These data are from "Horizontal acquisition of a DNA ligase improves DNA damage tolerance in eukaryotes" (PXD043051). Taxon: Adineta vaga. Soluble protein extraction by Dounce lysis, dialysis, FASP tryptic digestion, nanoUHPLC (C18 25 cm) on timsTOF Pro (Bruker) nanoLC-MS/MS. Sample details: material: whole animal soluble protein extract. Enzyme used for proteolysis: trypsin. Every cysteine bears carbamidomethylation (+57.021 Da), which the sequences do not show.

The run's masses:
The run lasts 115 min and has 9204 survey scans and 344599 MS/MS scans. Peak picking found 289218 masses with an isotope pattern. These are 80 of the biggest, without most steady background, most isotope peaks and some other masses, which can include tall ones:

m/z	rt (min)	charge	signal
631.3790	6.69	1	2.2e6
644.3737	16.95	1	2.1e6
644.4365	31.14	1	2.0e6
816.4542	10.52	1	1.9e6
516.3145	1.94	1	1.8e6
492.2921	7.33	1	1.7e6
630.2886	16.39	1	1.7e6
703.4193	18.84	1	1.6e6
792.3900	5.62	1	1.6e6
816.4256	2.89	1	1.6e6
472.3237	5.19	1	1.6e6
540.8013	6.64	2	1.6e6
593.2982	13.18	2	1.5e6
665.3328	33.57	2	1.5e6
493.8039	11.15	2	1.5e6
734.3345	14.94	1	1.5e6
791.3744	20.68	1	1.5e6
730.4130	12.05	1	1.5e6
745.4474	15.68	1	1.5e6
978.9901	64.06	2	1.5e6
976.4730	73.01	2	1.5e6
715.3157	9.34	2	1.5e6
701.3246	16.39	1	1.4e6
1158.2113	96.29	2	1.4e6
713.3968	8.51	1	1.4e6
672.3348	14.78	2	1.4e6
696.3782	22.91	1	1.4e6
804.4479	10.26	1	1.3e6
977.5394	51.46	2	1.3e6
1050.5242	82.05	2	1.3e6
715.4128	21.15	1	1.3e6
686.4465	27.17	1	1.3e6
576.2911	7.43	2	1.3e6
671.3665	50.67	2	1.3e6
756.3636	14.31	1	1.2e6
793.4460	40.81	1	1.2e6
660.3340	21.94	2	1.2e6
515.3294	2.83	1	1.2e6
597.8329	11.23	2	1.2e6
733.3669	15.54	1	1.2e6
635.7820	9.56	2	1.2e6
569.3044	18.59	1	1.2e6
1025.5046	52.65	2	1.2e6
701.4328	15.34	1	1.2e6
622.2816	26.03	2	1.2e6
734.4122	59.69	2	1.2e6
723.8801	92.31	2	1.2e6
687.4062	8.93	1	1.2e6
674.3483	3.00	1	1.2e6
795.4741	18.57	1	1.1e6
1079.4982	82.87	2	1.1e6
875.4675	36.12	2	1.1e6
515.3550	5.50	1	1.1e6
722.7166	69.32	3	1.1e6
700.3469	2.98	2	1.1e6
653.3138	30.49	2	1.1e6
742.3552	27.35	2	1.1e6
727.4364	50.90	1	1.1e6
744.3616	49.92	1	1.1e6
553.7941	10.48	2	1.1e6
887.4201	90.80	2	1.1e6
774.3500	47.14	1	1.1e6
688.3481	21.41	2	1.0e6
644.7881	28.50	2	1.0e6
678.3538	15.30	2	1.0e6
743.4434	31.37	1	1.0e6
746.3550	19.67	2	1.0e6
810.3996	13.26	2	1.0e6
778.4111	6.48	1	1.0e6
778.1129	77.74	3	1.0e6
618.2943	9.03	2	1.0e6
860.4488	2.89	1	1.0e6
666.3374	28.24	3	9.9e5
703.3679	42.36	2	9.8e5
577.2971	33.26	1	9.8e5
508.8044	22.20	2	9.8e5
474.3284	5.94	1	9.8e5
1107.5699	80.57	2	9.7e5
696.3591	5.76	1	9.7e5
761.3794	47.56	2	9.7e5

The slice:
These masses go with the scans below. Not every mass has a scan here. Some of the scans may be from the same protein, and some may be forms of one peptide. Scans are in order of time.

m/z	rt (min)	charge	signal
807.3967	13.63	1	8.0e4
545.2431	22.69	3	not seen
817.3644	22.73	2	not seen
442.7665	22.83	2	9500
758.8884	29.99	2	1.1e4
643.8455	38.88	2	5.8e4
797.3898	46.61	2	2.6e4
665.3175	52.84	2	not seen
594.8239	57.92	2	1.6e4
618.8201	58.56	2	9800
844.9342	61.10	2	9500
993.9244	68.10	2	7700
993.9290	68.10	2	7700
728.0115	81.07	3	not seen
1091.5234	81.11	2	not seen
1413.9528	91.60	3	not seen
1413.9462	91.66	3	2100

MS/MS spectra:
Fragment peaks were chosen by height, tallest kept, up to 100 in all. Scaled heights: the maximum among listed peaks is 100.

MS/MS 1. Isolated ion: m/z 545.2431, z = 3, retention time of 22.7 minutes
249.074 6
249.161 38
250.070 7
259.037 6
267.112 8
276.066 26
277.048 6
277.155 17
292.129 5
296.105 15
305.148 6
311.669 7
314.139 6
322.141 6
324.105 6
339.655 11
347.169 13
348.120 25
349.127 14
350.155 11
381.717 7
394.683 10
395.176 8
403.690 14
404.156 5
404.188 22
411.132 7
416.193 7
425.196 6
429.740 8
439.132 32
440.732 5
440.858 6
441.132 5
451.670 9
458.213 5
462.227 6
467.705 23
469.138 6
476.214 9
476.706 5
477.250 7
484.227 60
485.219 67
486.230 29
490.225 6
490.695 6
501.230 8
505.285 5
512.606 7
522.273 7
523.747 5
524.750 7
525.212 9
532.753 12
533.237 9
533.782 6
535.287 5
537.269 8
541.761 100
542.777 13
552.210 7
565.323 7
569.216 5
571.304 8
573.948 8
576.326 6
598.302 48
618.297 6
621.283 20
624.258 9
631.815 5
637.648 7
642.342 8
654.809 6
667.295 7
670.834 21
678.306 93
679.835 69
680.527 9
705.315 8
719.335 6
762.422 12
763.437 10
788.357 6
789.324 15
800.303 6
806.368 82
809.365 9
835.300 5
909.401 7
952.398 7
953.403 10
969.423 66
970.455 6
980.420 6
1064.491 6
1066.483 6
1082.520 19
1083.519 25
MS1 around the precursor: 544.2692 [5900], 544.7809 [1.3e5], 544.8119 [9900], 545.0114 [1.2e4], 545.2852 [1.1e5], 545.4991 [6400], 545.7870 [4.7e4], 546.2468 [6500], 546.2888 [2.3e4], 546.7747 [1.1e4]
Leading candidate: DCYIIYQGHHGDR
How sure: very strong
Annotated peaks:
y3	347.169
y4	484.227
y5	621.283
y6	678.306
y6++	339.655
y7	806.368
y7++	403.690
y8	969.423
y8++	485.219
y9	1082.520
y9++	541.761
y10++	598.302
y11++	679.835
b2	276.066
b3	439.132
b4	552.210
y7-H2O	788.357
y7-H2O++	394.683
y7-NH3++	395.176
y8-NH3	952.398
y8-H2O++	476.214
y8-NH3++	476.706
y9-H2O	1064.491
y9-H2O++	532.753
y11-H2O++	670.834
a3	411.132
internal YI-CO	249.161
internal YI	277.155
internal YQ	292.129
y9 isotope	1083.519

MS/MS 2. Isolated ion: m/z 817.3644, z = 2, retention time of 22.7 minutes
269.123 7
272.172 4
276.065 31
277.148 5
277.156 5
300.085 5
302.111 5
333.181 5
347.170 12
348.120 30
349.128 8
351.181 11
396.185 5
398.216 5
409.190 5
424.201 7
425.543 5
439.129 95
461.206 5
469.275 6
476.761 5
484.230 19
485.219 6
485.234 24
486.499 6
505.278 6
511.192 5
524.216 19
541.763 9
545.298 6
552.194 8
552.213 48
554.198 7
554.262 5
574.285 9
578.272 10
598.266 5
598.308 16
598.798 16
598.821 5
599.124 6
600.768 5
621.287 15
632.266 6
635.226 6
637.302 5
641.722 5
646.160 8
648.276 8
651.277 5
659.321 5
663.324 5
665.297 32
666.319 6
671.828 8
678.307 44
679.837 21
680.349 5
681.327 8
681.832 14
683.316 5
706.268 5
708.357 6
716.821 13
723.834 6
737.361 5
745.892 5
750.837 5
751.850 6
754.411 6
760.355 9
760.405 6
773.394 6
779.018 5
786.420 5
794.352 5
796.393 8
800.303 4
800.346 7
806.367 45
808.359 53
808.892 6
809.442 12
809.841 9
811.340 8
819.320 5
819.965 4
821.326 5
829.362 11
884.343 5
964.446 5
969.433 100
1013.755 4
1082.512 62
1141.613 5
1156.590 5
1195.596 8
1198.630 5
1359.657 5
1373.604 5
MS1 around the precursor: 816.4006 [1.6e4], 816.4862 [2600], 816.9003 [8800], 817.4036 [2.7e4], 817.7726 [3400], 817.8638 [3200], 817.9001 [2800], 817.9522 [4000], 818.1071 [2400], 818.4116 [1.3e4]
Same neutral mass as scan 1, at another charge and at about the same time. The peaks in common include that scan's y6, y7, y8, y8++, y9, y9++, y10++ and y11++.
Leading candidate: DCYIIYQGHHGDR
How sure: very strong
Annotated peaks:
y3	347.170
y4	484.230
y5	621.287
y6	678.307
y7	806.367
y8	969.433
y8++	485.219
y9	1082.512
y9++	541.763
y10	1195.596
y10++	598.308
y11++	679.837
b2	276.065
b3	439.129
b4	552.213
b5	665.297
y12-H2O++	750.837
a4	524.216
a5	637.302
prec-H2O++	808.359
internal YI	277.156

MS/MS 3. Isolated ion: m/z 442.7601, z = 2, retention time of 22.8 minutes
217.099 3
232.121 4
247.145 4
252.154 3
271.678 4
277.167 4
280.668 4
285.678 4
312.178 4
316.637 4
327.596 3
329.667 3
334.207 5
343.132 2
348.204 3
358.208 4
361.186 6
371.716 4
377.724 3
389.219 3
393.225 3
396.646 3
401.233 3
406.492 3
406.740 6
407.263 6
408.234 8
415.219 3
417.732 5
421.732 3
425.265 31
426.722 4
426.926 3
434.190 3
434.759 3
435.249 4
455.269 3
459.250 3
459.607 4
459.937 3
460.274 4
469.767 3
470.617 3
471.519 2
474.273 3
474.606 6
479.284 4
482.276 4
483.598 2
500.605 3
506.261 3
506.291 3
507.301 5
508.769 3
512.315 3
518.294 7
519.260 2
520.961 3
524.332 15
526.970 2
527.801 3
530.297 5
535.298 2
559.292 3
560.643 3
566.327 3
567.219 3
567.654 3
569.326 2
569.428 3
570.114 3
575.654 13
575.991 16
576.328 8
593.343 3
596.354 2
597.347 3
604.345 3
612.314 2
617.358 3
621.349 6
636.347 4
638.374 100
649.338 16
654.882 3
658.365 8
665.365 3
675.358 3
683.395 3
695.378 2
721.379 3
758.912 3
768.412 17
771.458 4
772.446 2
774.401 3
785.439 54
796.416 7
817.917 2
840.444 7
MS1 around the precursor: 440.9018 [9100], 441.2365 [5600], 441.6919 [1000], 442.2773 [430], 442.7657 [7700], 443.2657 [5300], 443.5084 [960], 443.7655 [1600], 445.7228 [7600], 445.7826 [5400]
Leading candidate: VFNVLHR
How sure: very strong
Annotated peaks:
y2	312.178
y3	425.265
y4	524.332
y5	638.374
y6	785.439
y6++	393.225
b2	247.145
b3	361.186
y3-NH3	408.234
y4-NH3	507.301
y5-NH3	621.349
y6-NH3	768.412
internal FNVL	474.273

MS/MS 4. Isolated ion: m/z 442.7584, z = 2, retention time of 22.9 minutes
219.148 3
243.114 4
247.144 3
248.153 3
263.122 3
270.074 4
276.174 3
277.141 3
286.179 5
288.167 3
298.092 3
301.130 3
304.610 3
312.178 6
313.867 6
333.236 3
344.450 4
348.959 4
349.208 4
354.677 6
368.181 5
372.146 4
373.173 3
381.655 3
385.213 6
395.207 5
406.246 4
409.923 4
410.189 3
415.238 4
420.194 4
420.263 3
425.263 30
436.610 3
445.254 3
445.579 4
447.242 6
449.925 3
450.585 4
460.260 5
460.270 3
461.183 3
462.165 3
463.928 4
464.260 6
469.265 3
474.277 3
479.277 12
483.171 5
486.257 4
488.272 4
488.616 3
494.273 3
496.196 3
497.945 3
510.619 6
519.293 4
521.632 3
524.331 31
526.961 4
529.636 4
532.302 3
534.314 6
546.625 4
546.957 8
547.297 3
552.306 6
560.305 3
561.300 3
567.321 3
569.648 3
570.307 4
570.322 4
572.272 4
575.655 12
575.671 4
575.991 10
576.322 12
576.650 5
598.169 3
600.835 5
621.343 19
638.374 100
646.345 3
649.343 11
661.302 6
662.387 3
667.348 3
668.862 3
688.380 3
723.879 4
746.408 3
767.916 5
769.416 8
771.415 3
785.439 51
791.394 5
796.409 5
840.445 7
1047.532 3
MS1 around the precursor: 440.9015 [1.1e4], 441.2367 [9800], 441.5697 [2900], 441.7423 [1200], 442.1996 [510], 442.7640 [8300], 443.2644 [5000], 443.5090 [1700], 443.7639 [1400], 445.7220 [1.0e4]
The same precursor as scan 3 and at about the same time. Shared peaks include scan 3's b2, y2, y3, y4, y5 and y6.
Leading candidate: VFNVLHR
How sure: strong
Annotated peaks:
y2	312.178
y3	425.263
y4	524.331
y5	638.374
y6	785.439
b2	247.144
b4	460.260
y5-NH3	621.343
a2	219.148
internal NVLH	464.260

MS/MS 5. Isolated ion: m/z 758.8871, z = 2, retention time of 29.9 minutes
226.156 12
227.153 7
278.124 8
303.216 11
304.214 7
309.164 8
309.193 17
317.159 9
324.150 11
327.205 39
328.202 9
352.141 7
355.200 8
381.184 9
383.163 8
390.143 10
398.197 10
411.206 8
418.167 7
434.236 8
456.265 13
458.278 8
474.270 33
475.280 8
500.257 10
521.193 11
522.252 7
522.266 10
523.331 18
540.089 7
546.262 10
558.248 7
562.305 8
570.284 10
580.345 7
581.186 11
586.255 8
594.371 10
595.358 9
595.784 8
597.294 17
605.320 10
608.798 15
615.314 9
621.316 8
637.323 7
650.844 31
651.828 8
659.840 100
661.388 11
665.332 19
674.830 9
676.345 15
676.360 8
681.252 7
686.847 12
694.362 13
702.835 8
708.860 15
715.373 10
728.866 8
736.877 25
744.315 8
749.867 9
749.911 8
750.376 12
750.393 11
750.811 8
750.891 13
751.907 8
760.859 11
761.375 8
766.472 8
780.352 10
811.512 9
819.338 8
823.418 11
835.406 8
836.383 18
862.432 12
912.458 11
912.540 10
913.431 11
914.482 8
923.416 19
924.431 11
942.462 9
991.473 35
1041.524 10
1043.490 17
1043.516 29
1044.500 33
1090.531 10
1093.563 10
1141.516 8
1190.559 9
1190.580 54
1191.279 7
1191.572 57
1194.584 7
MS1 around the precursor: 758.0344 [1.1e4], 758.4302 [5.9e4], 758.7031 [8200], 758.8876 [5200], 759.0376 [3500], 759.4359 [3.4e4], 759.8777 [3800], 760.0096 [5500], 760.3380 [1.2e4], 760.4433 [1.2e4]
Leading candidate: TPKPVASCAMPVMK
How sure: very strong
Annotated peaks:
y4	474.270
y5	605.320
y6	676.345
y7	836.383
y8	923.416
y11	1190.580
y11++	595.784
y12++	659.840
b3	327.205
b5	523.331
b6	594.371
b9	912.458
b10	1043.490
b10++	522.252
y4-H2O	456.265
y12-H2O++	650.844
b3-H2O	309.193
b8-H2O	823.418
prec-NH3++	750.376
internal PVAS	355.200
internal ASCA	390.143
internal PKPVAS	580.345

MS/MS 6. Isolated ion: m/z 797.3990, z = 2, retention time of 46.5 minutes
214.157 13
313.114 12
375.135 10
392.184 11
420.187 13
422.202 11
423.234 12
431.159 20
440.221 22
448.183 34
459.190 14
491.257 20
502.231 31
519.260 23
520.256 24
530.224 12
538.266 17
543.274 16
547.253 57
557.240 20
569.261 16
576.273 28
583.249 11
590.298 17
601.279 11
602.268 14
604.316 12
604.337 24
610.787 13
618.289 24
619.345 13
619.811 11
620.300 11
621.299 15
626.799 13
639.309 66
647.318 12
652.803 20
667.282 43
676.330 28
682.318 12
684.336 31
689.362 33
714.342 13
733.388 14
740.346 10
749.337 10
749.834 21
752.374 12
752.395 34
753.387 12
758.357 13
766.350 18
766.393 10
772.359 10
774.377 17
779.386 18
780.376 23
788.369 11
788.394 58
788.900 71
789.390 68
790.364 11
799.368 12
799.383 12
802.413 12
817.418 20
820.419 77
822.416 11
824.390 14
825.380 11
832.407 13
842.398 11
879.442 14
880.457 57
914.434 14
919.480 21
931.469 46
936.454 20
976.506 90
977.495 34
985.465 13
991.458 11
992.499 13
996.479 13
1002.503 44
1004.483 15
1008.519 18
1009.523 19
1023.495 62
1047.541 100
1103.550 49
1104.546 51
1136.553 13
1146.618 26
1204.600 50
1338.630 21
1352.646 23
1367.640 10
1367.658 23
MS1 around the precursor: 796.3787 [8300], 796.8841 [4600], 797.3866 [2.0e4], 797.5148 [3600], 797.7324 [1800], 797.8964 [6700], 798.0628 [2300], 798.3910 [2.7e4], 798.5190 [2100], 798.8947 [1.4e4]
Leading candidate: no peptide assigned

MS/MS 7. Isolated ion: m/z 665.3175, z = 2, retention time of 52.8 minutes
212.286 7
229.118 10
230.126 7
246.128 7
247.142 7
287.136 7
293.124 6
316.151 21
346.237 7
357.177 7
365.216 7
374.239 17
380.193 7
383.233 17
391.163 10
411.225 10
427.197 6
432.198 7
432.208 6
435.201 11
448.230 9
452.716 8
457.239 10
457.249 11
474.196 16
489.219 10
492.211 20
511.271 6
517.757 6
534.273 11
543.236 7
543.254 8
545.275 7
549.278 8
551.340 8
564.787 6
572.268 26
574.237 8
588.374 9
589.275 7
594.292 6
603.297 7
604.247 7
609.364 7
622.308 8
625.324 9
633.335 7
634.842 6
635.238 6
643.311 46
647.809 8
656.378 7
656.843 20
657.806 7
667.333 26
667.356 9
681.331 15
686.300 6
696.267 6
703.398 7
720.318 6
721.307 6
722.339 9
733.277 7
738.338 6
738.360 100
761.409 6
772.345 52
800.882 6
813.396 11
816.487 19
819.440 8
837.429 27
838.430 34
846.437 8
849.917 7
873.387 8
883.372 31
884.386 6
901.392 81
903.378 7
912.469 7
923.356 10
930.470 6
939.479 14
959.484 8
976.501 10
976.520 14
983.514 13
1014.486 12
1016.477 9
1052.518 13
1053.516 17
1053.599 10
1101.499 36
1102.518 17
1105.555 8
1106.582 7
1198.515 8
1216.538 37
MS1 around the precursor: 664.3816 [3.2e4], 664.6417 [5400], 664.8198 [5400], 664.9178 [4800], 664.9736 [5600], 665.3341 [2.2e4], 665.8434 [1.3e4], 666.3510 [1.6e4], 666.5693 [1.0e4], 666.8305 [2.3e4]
Leading candidate: LDSIEEAN(deam)YFK
How sure: very strong
Annotated peaks:
y3	457.249
y4	572.268
y5	643.311
y6	772.345
y7	901.392
y8	1014.486
y9	1101.499
y10	1216.538
b2	229.118
b3	316.151
b8	873.387
y7-H2O	883.372
y10-H2O	1198.515
b4-H2O	411.225

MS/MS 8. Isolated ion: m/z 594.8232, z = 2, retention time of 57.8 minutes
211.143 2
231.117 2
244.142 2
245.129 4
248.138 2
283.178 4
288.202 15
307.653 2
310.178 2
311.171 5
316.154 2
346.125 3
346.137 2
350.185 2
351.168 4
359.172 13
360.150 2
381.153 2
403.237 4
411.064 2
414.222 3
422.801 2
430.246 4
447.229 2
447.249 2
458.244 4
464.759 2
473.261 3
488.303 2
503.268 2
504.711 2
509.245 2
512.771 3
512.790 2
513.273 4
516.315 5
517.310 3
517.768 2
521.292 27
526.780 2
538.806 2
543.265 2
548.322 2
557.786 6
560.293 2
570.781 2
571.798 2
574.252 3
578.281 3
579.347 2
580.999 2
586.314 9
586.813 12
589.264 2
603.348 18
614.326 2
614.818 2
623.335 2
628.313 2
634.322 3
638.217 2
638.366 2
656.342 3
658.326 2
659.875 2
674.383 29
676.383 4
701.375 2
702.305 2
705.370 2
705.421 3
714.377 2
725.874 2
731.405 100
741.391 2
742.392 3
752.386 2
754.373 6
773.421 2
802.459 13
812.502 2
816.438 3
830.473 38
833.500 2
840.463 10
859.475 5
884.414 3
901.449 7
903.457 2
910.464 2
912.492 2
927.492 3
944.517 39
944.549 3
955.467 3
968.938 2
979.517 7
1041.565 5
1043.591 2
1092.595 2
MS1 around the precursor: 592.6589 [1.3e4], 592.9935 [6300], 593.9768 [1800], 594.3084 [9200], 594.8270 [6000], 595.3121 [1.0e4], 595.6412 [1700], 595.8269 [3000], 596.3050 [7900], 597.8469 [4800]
Leading candidate: FPNVGASIDLR
How sure: very strong
Annotated peaks:
y2	288.202
y3	403.237
y4	516.315
y5	603.348
y6	674.383
y7	731.405
y8	830.473
y9	944.517
y10	1041.565
y10++	521.292
b2	245.129
b3	359.172
b4	458.244
b9	901.449
y7-NH3	714.377
y9-NH3	927.492
y10-NH3++	512.771
b9-NH3	884.414
a4	430.246
prec-NH3++	586.314
internal PNV	311.171
y10-NH3++ isotope	513.273
prec-NH3++ isotope	586.813

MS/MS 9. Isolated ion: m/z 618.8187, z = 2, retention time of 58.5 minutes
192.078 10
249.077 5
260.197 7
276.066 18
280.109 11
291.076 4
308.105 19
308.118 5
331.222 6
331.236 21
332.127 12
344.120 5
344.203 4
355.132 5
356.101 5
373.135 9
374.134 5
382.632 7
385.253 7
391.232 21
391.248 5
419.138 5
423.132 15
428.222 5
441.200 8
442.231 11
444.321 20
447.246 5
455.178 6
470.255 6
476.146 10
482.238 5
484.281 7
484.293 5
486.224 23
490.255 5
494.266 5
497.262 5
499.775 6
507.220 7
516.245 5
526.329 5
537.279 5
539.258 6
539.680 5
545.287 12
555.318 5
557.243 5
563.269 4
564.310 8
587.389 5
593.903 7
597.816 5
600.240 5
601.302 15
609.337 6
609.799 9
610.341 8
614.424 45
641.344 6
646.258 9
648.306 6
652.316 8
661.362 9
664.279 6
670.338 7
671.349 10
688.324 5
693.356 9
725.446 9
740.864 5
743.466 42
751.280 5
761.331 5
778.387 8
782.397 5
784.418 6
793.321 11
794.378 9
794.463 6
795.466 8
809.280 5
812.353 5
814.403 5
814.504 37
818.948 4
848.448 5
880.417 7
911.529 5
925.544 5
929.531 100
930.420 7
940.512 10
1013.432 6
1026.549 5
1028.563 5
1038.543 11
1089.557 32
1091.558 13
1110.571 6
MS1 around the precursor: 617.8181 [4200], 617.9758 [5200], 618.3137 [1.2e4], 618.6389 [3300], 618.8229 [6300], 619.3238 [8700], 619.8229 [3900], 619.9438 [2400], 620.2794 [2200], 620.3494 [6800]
Leading candidate: FCDAEGLIALK
How sure: very strong
Annotated peaks:
y2	260.197
y3	331.236
y4	444.321
y6	614.424
y7	743.466
y8	814.504
y9	929.531
y10	1089.557
y10++	545.287
b2	308.105
b3	423.132
b7	793.321
y7-H2O	725.446
y9-H2O	911.529
a2	280.109
internal DAEG	373.135
internal CDAE	476.146

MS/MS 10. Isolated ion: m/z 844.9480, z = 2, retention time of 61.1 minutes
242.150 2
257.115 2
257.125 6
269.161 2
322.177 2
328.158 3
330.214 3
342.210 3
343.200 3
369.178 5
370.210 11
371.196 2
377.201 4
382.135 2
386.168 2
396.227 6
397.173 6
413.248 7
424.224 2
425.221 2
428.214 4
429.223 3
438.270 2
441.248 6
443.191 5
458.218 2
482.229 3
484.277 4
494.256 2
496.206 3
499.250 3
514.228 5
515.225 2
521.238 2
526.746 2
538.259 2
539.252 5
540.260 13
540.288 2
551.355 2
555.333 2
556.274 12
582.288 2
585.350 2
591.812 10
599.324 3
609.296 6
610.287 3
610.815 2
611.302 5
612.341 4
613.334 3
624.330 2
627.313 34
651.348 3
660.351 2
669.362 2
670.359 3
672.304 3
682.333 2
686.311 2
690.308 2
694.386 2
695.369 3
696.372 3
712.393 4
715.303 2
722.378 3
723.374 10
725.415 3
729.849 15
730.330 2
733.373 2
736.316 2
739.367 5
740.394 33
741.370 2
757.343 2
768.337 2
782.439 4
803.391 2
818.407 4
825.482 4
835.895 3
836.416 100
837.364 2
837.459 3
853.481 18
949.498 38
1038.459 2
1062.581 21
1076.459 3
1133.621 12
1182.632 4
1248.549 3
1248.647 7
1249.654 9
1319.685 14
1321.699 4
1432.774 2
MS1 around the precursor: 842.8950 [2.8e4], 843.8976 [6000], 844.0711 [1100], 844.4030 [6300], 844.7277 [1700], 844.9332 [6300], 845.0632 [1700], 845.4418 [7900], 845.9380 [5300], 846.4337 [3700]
Leading candidate: GAQIADAILPGAAYTEK
How sure: very strong
Annotated peaks:
y3	377.201
y4	540.260
y5	611.302
y6	682.333
y7	739.367
y8	836.416
y9	949.498
y10	1062.581
y11	1133.621
y12	1248.647
y13	1319.685
y13++	660.351
y14	1432.774
b3	257.125
b4	370.210
b5	441.248
b6	556.274
b7	627.313
b8	740.394
b9	853.481
y8-H2O	818.407
y13-H2O++	651.348
b5-NH3	424.224
b6-H2O	538.259
b6-NH3	539.252
b7-H2O	609.296
b7-NH3	610.287
b8-H2O	722.378
b8-NH3	723.374
a5	413.248
a9	825.482
internal QI	242.150
internal IADA	371.196
internal QIAD	428.214
y12 isotope	1249.654

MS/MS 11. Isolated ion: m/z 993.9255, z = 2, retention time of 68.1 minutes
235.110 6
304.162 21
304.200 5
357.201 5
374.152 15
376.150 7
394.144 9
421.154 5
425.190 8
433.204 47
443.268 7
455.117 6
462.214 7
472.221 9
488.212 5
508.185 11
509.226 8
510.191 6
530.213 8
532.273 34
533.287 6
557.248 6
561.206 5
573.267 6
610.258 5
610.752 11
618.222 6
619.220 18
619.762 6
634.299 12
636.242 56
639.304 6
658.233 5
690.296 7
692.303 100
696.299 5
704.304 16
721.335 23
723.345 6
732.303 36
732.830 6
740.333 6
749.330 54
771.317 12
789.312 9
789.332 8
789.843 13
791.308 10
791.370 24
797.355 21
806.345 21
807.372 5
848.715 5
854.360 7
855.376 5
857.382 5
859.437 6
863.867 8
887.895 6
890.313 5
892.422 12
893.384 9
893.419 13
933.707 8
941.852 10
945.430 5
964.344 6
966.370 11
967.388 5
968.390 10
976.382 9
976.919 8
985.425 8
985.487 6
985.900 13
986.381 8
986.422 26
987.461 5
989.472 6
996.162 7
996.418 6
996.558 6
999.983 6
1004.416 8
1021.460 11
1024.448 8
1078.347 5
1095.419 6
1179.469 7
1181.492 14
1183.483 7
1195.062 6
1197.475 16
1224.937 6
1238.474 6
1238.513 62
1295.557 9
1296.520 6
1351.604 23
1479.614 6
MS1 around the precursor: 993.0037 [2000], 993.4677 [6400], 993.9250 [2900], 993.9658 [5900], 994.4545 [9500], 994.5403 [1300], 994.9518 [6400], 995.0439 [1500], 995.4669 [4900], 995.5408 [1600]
Leading candidate: DFMNQLGCETVCVEER
How sure: very strong
Annotated peaks:
y2	304.162
y3	433.204
y4	532.273
y5	692.303
y6	791.370
y7	892.422
y8	1021.460
y9	1181.492
y10	1238.513
y10++	619.762
y11	1351.604
y12++	740.333
y13++	797.355
b3	394.144
b4	508.185
b5	636.242
b6	749.330
b7	806.345
b8	966.370
b9	1095.419
b11	1295.557
y10-H2O++	610.752
y14-NH3++	854.360
b5-H2O	618.222
b5-NH3	619.220
b6-NH3	732.303
b7-NH3	789.332
a2	235.110
a6	721.335
prec-NH3++	985.425
internal MNQ	374.152
y7 isotope	893.419

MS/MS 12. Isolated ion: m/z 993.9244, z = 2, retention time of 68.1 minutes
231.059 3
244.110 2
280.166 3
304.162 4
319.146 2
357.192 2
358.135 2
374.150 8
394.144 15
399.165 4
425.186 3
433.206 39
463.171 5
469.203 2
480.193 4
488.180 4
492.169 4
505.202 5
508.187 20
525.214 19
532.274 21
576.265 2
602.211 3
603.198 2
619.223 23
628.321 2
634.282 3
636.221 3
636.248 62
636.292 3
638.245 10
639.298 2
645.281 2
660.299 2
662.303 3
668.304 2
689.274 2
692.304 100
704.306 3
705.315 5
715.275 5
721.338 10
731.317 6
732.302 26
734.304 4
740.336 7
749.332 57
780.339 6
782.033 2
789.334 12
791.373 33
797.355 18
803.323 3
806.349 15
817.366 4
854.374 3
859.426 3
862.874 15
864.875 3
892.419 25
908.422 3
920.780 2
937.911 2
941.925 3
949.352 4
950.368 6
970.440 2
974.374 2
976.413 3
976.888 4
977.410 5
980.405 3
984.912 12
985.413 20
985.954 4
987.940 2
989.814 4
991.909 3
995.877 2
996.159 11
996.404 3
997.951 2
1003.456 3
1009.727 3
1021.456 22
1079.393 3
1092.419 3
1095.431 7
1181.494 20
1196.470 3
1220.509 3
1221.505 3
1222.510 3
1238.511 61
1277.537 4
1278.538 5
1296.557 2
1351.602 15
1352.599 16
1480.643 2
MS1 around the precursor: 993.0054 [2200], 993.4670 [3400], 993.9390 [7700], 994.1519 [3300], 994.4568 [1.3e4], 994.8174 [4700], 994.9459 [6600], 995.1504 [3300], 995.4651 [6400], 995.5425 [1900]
The same precursor as scan 11 and at about the same time. Shared peaks include that scan's y6, y7, y8, y9, y10, y11, y12++ and y13++.
Leading candidate: DFMNQLGCETVCVEER
How sure: very strong
Annotated peaks:
y2	304.162
y3	433.206
y4	532.274
y5	692.304
y6	791.373
y7	892.419
y8	1021.456
y9	1181.494
y10	1238.511
y11	1351.602
y12++	740.336
y13++	797.355
y14++	862.874
b3	394.144
b4	508.187
b5	636.248
b6	749.332
b7	806.349
b9	1095.431
b10	1196.470
y8-H2O	1003.456
y10-H2O	1220.509
b5-NH3	619.223
b6-H2O	731.317
b6-NH3	732.302
b8-NH3	949.352
b11-H2O	1277.537
a4	480.193
a6	721.338
prec-H2O++	984.912
prec-NH3++	985.413
internal MNQ	374.150
y10-H2O isotope	1221.505
y10-H2O 2nd isotope	1222.510
b11-H2O isotope	1278.538
y11 isotope	1352.599

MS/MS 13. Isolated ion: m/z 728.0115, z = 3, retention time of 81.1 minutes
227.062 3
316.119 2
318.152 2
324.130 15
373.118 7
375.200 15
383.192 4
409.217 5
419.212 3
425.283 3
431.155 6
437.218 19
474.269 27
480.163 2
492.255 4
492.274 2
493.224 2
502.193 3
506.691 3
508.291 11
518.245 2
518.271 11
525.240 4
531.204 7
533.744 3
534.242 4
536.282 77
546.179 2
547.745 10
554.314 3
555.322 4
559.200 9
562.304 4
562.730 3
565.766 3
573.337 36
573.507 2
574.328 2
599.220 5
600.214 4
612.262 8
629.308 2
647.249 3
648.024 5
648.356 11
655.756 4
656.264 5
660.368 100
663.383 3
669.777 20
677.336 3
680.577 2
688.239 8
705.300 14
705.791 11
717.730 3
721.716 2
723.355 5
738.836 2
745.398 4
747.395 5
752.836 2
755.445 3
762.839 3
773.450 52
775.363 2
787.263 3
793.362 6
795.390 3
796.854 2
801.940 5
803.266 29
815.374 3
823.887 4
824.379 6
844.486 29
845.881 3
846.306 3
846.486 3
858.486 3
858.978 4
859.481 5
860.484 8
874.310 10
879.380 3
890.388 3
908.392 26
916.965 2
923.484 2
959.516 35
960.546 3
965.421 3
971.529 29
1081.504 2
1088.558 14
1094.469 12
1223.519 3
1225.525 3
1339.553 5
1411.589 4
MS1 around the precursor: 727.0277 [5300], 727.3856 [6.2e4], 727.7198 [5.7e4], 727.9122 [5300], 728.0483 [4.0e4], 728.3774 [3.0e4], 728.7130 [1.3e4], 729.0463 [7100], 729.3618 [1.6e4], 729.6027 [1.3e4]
Leading candidate: EGHLVPCDWEDALSVVAER
How sure: very strong
Annotated peaks:
y3	375.200
y4	474.269
y5	573.337
y6	660.368
y7	773.450
y8	844.486
y9	959.516
y10	1088.558
y13++	775.363
y14++	823.887
b3	324.130
b4	437.218
b5	536.282
b7	793.362
b8	908.392
b9	1094.469
b9++	547.745
b10	1223.519
b10++	612.262
b11++	669.777
b12++	705.300
y5-H2O	555.322
y7-H2O	755.445
y11-NH3++	629.308
y14-NH3++	815.374
b4-H2O	419.212
b5-H2O	518.271
b8-H2O	890.388
b13-H2O++	752.836
b15-H2O++	845.881
a4	409.217
a5	508.291
internal PCD	373.118
internal DWE	431.155
internal WEDA	502.193
internal PCDW	559.200
internal PCDWE	688.239
internal PCDWED	803.266

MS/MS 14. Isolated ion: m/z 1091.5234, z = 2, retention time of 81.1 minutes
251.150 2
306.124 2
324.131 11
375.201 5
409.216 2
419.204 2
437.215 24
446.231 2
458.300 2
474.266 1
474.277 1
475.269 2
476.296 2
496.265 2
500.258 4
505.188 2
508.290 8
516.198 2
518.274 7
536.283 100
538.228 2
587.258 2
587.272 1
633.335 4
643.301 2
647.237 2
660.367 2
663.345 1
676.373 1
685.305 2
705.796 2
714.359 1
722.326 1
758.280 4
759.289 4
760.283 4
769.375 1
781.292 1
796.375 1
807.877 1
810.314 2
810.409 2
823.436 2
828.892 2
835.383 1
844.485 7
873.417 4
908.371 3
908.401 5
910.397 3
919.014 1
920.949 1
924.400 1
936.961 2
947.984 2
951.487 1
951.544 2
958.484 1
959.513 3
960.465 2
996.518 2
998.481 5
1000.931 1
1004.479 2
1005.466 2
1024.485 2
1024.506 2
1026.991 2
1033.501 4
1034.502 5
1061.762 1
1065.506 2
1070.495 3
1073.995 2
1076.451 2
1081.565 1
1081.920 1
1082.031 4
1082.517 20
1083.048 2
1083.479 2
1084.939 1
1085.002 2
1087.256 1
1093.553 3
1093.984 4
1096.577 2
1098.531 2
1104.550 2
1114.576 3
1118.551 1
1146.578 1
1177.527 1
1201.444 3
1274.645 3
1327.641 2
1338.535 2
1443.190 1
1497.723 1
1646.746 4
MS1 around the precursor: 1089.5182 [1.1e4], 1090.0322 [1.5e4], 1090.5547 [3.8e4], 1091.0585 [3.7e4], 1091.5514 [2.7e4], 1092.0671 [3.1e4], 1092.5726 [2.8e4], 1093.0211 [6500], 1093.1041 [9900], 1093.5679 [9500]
The same neutral mass as scan 13, at another charge and at about the same time. Shared peaks include that scan's b4, b5, b8, y3, y4, y6, y8 and y9.
Leading candidate: EGHLVPCDWEDALSVVAER
How sure: very strong
Annotated peaks:
y3	375.201
y4	474.266
y6	660.367
y8	844.485
y9	959.513
y11	1274.645
y14	1646.746
y15++	873.417
y17++	998.481
y18++	1026.991
b3	324.131
b4	437.215
b5	536.283
b6	633.335
b8	908.401
b11	1338.535
y16-H2O++	920.949
b3-H2O	306.124
b4-H2O	419.204
b5-H2O	518.274
b9-H2O	1076.451
a4	409.216
a5	508.290
prec-H2O++	1082.517
internal HL	251.150

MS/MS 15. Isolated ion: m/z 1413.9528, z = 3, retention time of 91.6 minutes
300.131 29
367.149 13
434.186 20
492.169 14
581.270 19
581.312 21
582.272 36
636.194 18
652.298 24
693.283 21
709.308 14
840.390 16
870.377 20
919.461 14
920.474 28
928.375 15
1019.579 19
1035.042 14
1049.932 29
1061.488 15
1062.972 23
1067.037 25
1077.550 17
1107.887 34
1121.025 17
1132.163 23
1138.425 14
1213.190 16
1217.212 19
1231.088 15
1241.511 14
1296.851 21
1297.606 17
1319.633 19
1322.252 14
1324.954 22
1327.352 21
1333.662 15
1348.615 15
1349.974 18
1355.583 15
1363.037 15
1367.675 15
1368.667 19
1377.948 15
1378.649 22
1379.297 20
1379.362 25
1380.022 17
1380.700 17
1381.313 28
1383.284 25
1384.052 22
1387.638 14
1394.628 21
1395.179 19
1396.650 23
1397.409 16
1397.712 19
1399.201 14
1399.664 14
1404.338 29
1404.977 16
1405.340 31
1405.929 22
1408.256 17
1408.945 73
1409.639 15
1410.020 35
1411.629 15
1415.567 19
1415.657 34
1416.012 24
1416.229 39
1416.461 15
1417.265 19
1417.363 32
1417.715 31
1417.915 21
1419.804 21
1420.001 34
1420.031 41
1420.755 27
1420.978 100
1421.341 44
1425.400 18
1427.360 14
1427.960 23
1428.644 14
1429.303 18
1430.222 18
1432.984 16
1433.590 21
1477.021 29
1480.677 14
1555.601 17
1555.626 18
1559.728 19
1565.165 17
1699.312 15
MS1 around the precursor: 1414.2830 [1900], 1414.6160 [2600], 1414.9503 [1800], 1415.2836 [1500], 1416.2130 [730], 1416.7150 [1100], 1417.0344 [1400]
Leading candidate: EGVMEFLLVNHPLDCPICDQGGECDLQDQSMAFGSDR
How sure: weak
Annotated peaks:
y5	581.270
y6	652.298
y8	870.377
y11	1241.511
y20++	1138.425
b6	693.283
b8	919.461
b18++	1062.972
prec-NH3+++	1408.256

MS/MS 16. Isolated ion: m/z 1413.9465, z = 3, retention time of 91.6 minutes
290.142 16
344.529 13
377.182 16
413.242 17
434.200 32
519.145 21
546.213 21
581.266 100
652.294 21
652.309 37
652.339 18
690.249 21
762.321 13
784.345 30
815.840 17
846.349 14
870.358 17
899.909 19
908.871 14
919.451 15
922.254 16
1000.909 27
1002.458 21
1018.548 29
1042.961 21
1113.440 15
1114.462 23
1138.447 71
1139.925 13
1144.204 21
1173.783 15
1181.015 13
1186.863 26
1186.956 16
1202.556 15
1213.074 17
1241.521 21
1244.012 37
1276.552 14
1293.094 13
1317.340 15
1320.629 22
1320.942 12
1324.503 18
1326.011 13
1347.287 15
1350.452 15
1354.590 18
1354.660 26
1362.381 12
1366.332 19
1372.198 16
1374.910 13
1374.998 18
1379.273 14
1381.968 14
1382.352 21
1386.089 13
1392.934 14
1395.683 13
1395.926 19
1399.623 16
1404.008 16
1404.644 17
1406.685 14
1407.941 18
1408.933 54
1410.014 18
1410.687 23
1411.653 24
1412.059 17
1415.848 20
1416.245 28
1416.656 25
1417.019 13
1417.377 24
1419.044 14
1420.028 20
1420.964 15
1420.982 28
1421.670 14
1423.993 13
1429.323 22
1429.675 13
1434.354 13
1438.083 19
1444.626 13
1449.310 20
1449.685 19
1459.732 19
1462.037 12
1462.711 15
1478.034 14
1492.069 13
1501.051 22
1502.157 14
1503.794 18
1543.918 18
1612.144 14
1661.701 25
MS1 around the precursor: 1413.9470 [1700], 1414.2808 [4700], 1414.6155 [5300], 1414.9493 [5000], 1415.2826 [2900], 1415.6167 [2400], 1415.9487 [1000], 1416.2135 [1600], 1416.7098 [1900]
Leading candidate: EGVMEFLLVNHPLDCPICDQGGECDLQDQSMAFGSDR
How sure: strong
Annotated peaks:
y2	290.142
y3	377.182
y4	434.200
y5	581.266
y6	652.309
y11	1241.521
y12	1354.590
y18++	1000.909
y20++	1138.447
b5	546.213
b8	919.451
b9	1018.548
b21++	1213.074
b24++	1386.089
b13-NH3	1462.711
prec-H2O+++	1407.941

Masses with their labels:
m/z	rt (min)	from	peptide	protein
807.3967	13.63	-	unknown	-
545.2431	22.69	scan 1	DCYIIYQGHHGDR	a variant or close relative of NADH-ubiquinone oxidoreductase 75 kDa subunit, mitochondrial (A0A813WPX7)
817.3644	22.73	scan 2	DCYIIYQGHHGDR	a variant or close relative of NADH-ubiquinone oxidoreductase 75 kDa subunit, mitochondrial (A0A813WPX7)
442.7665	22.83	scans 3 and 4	VFNVLHR	NADH-ubiquinone oxidoreductase 75 kDa subunit, mitochondrial (A0A813WPX7)
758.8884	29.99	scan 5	TPKPVASCAMPVMK	NADH-ubiquinone oxidoreductase 75 kDa subunit, mitochondrial (A0A813WPX7)
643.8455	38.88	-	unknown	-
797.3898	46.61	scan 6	unknown	-
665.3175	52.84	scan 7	LDSIEEAN(deam)YFK	a variant or close relative of NADH-ubiquinone oxidoreductase 75 kDa subunit, mitochondrial (A0A813WPX7)
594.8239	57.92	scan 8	FPNVGASIDLR	a variant or close relative of NADH-ubiquinone oxidoreductase 75 kDa subunit, mitochondrial (A0A813WPX7)
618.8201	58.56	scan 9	FCDAEGLIALK	NADH-ubiquinone oxidoreductase 75 kDa subunit, mitochondrial (A0A813WPX7)
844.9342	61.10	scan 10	GAQIADAILPGAAYTEK	NADH-ubiquinone oxidoreductase 75 kDa subunit, mitochondrial (A0A813WPX7)
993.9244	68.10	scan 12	DFMNQLGCETVCVEER	NADH-ubiquinone oxidoreductase 75 kDa subunit, mitochondrial (A0A813WPX7)
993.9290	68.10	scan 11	DFMNQLGCETVCVEER	NADH-ubiquinone oxidoreductase 75 kDa subunit, mitochondrial (A0A813WPX7)
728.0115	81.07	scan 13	EGHLVPCDWEDALSVVAER	NADH-ubiquinone oxidoreductase 75 kDa subunit, mitochondrial (A0A813WPX7)
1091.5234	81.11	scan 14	EGHLVPCDWEDALSVVAER	NADH-ubiquinone oxidoreductase 75 kDa subunit, mitochondrial (A0A813WPX7)
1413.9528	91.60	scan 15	EGVMEFLLVNHPLDCPICDQGGECDLQDQSMAFGSDR (uncertain)	NADH-ubiquinone oxidoreductase 75 kDa subunit, mitochondrial (A0A813WPX7), if the peptide is right
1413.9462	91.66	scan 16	EGVMEFLLVNHPLDCPICDQGGECDLQDQSMAFGSDR	NADH-ubiquinone oxidoreductase 75 kDa subunit, mitochondrial (A0A813WPX7)

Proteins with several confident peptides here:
- Scans 1, 2, 3, 4, 5, 7, 8, 9, 10, 11, 12, 13, 14 and 16: 10 peptides of NADH-ubiquinone oxidoreductase 75 kDa subunit, mitochondrial (EDS130_LOCUS7667, A0A813WPX7, Adineta ricciae) or of its close relatives. Scan 15 may belong here too.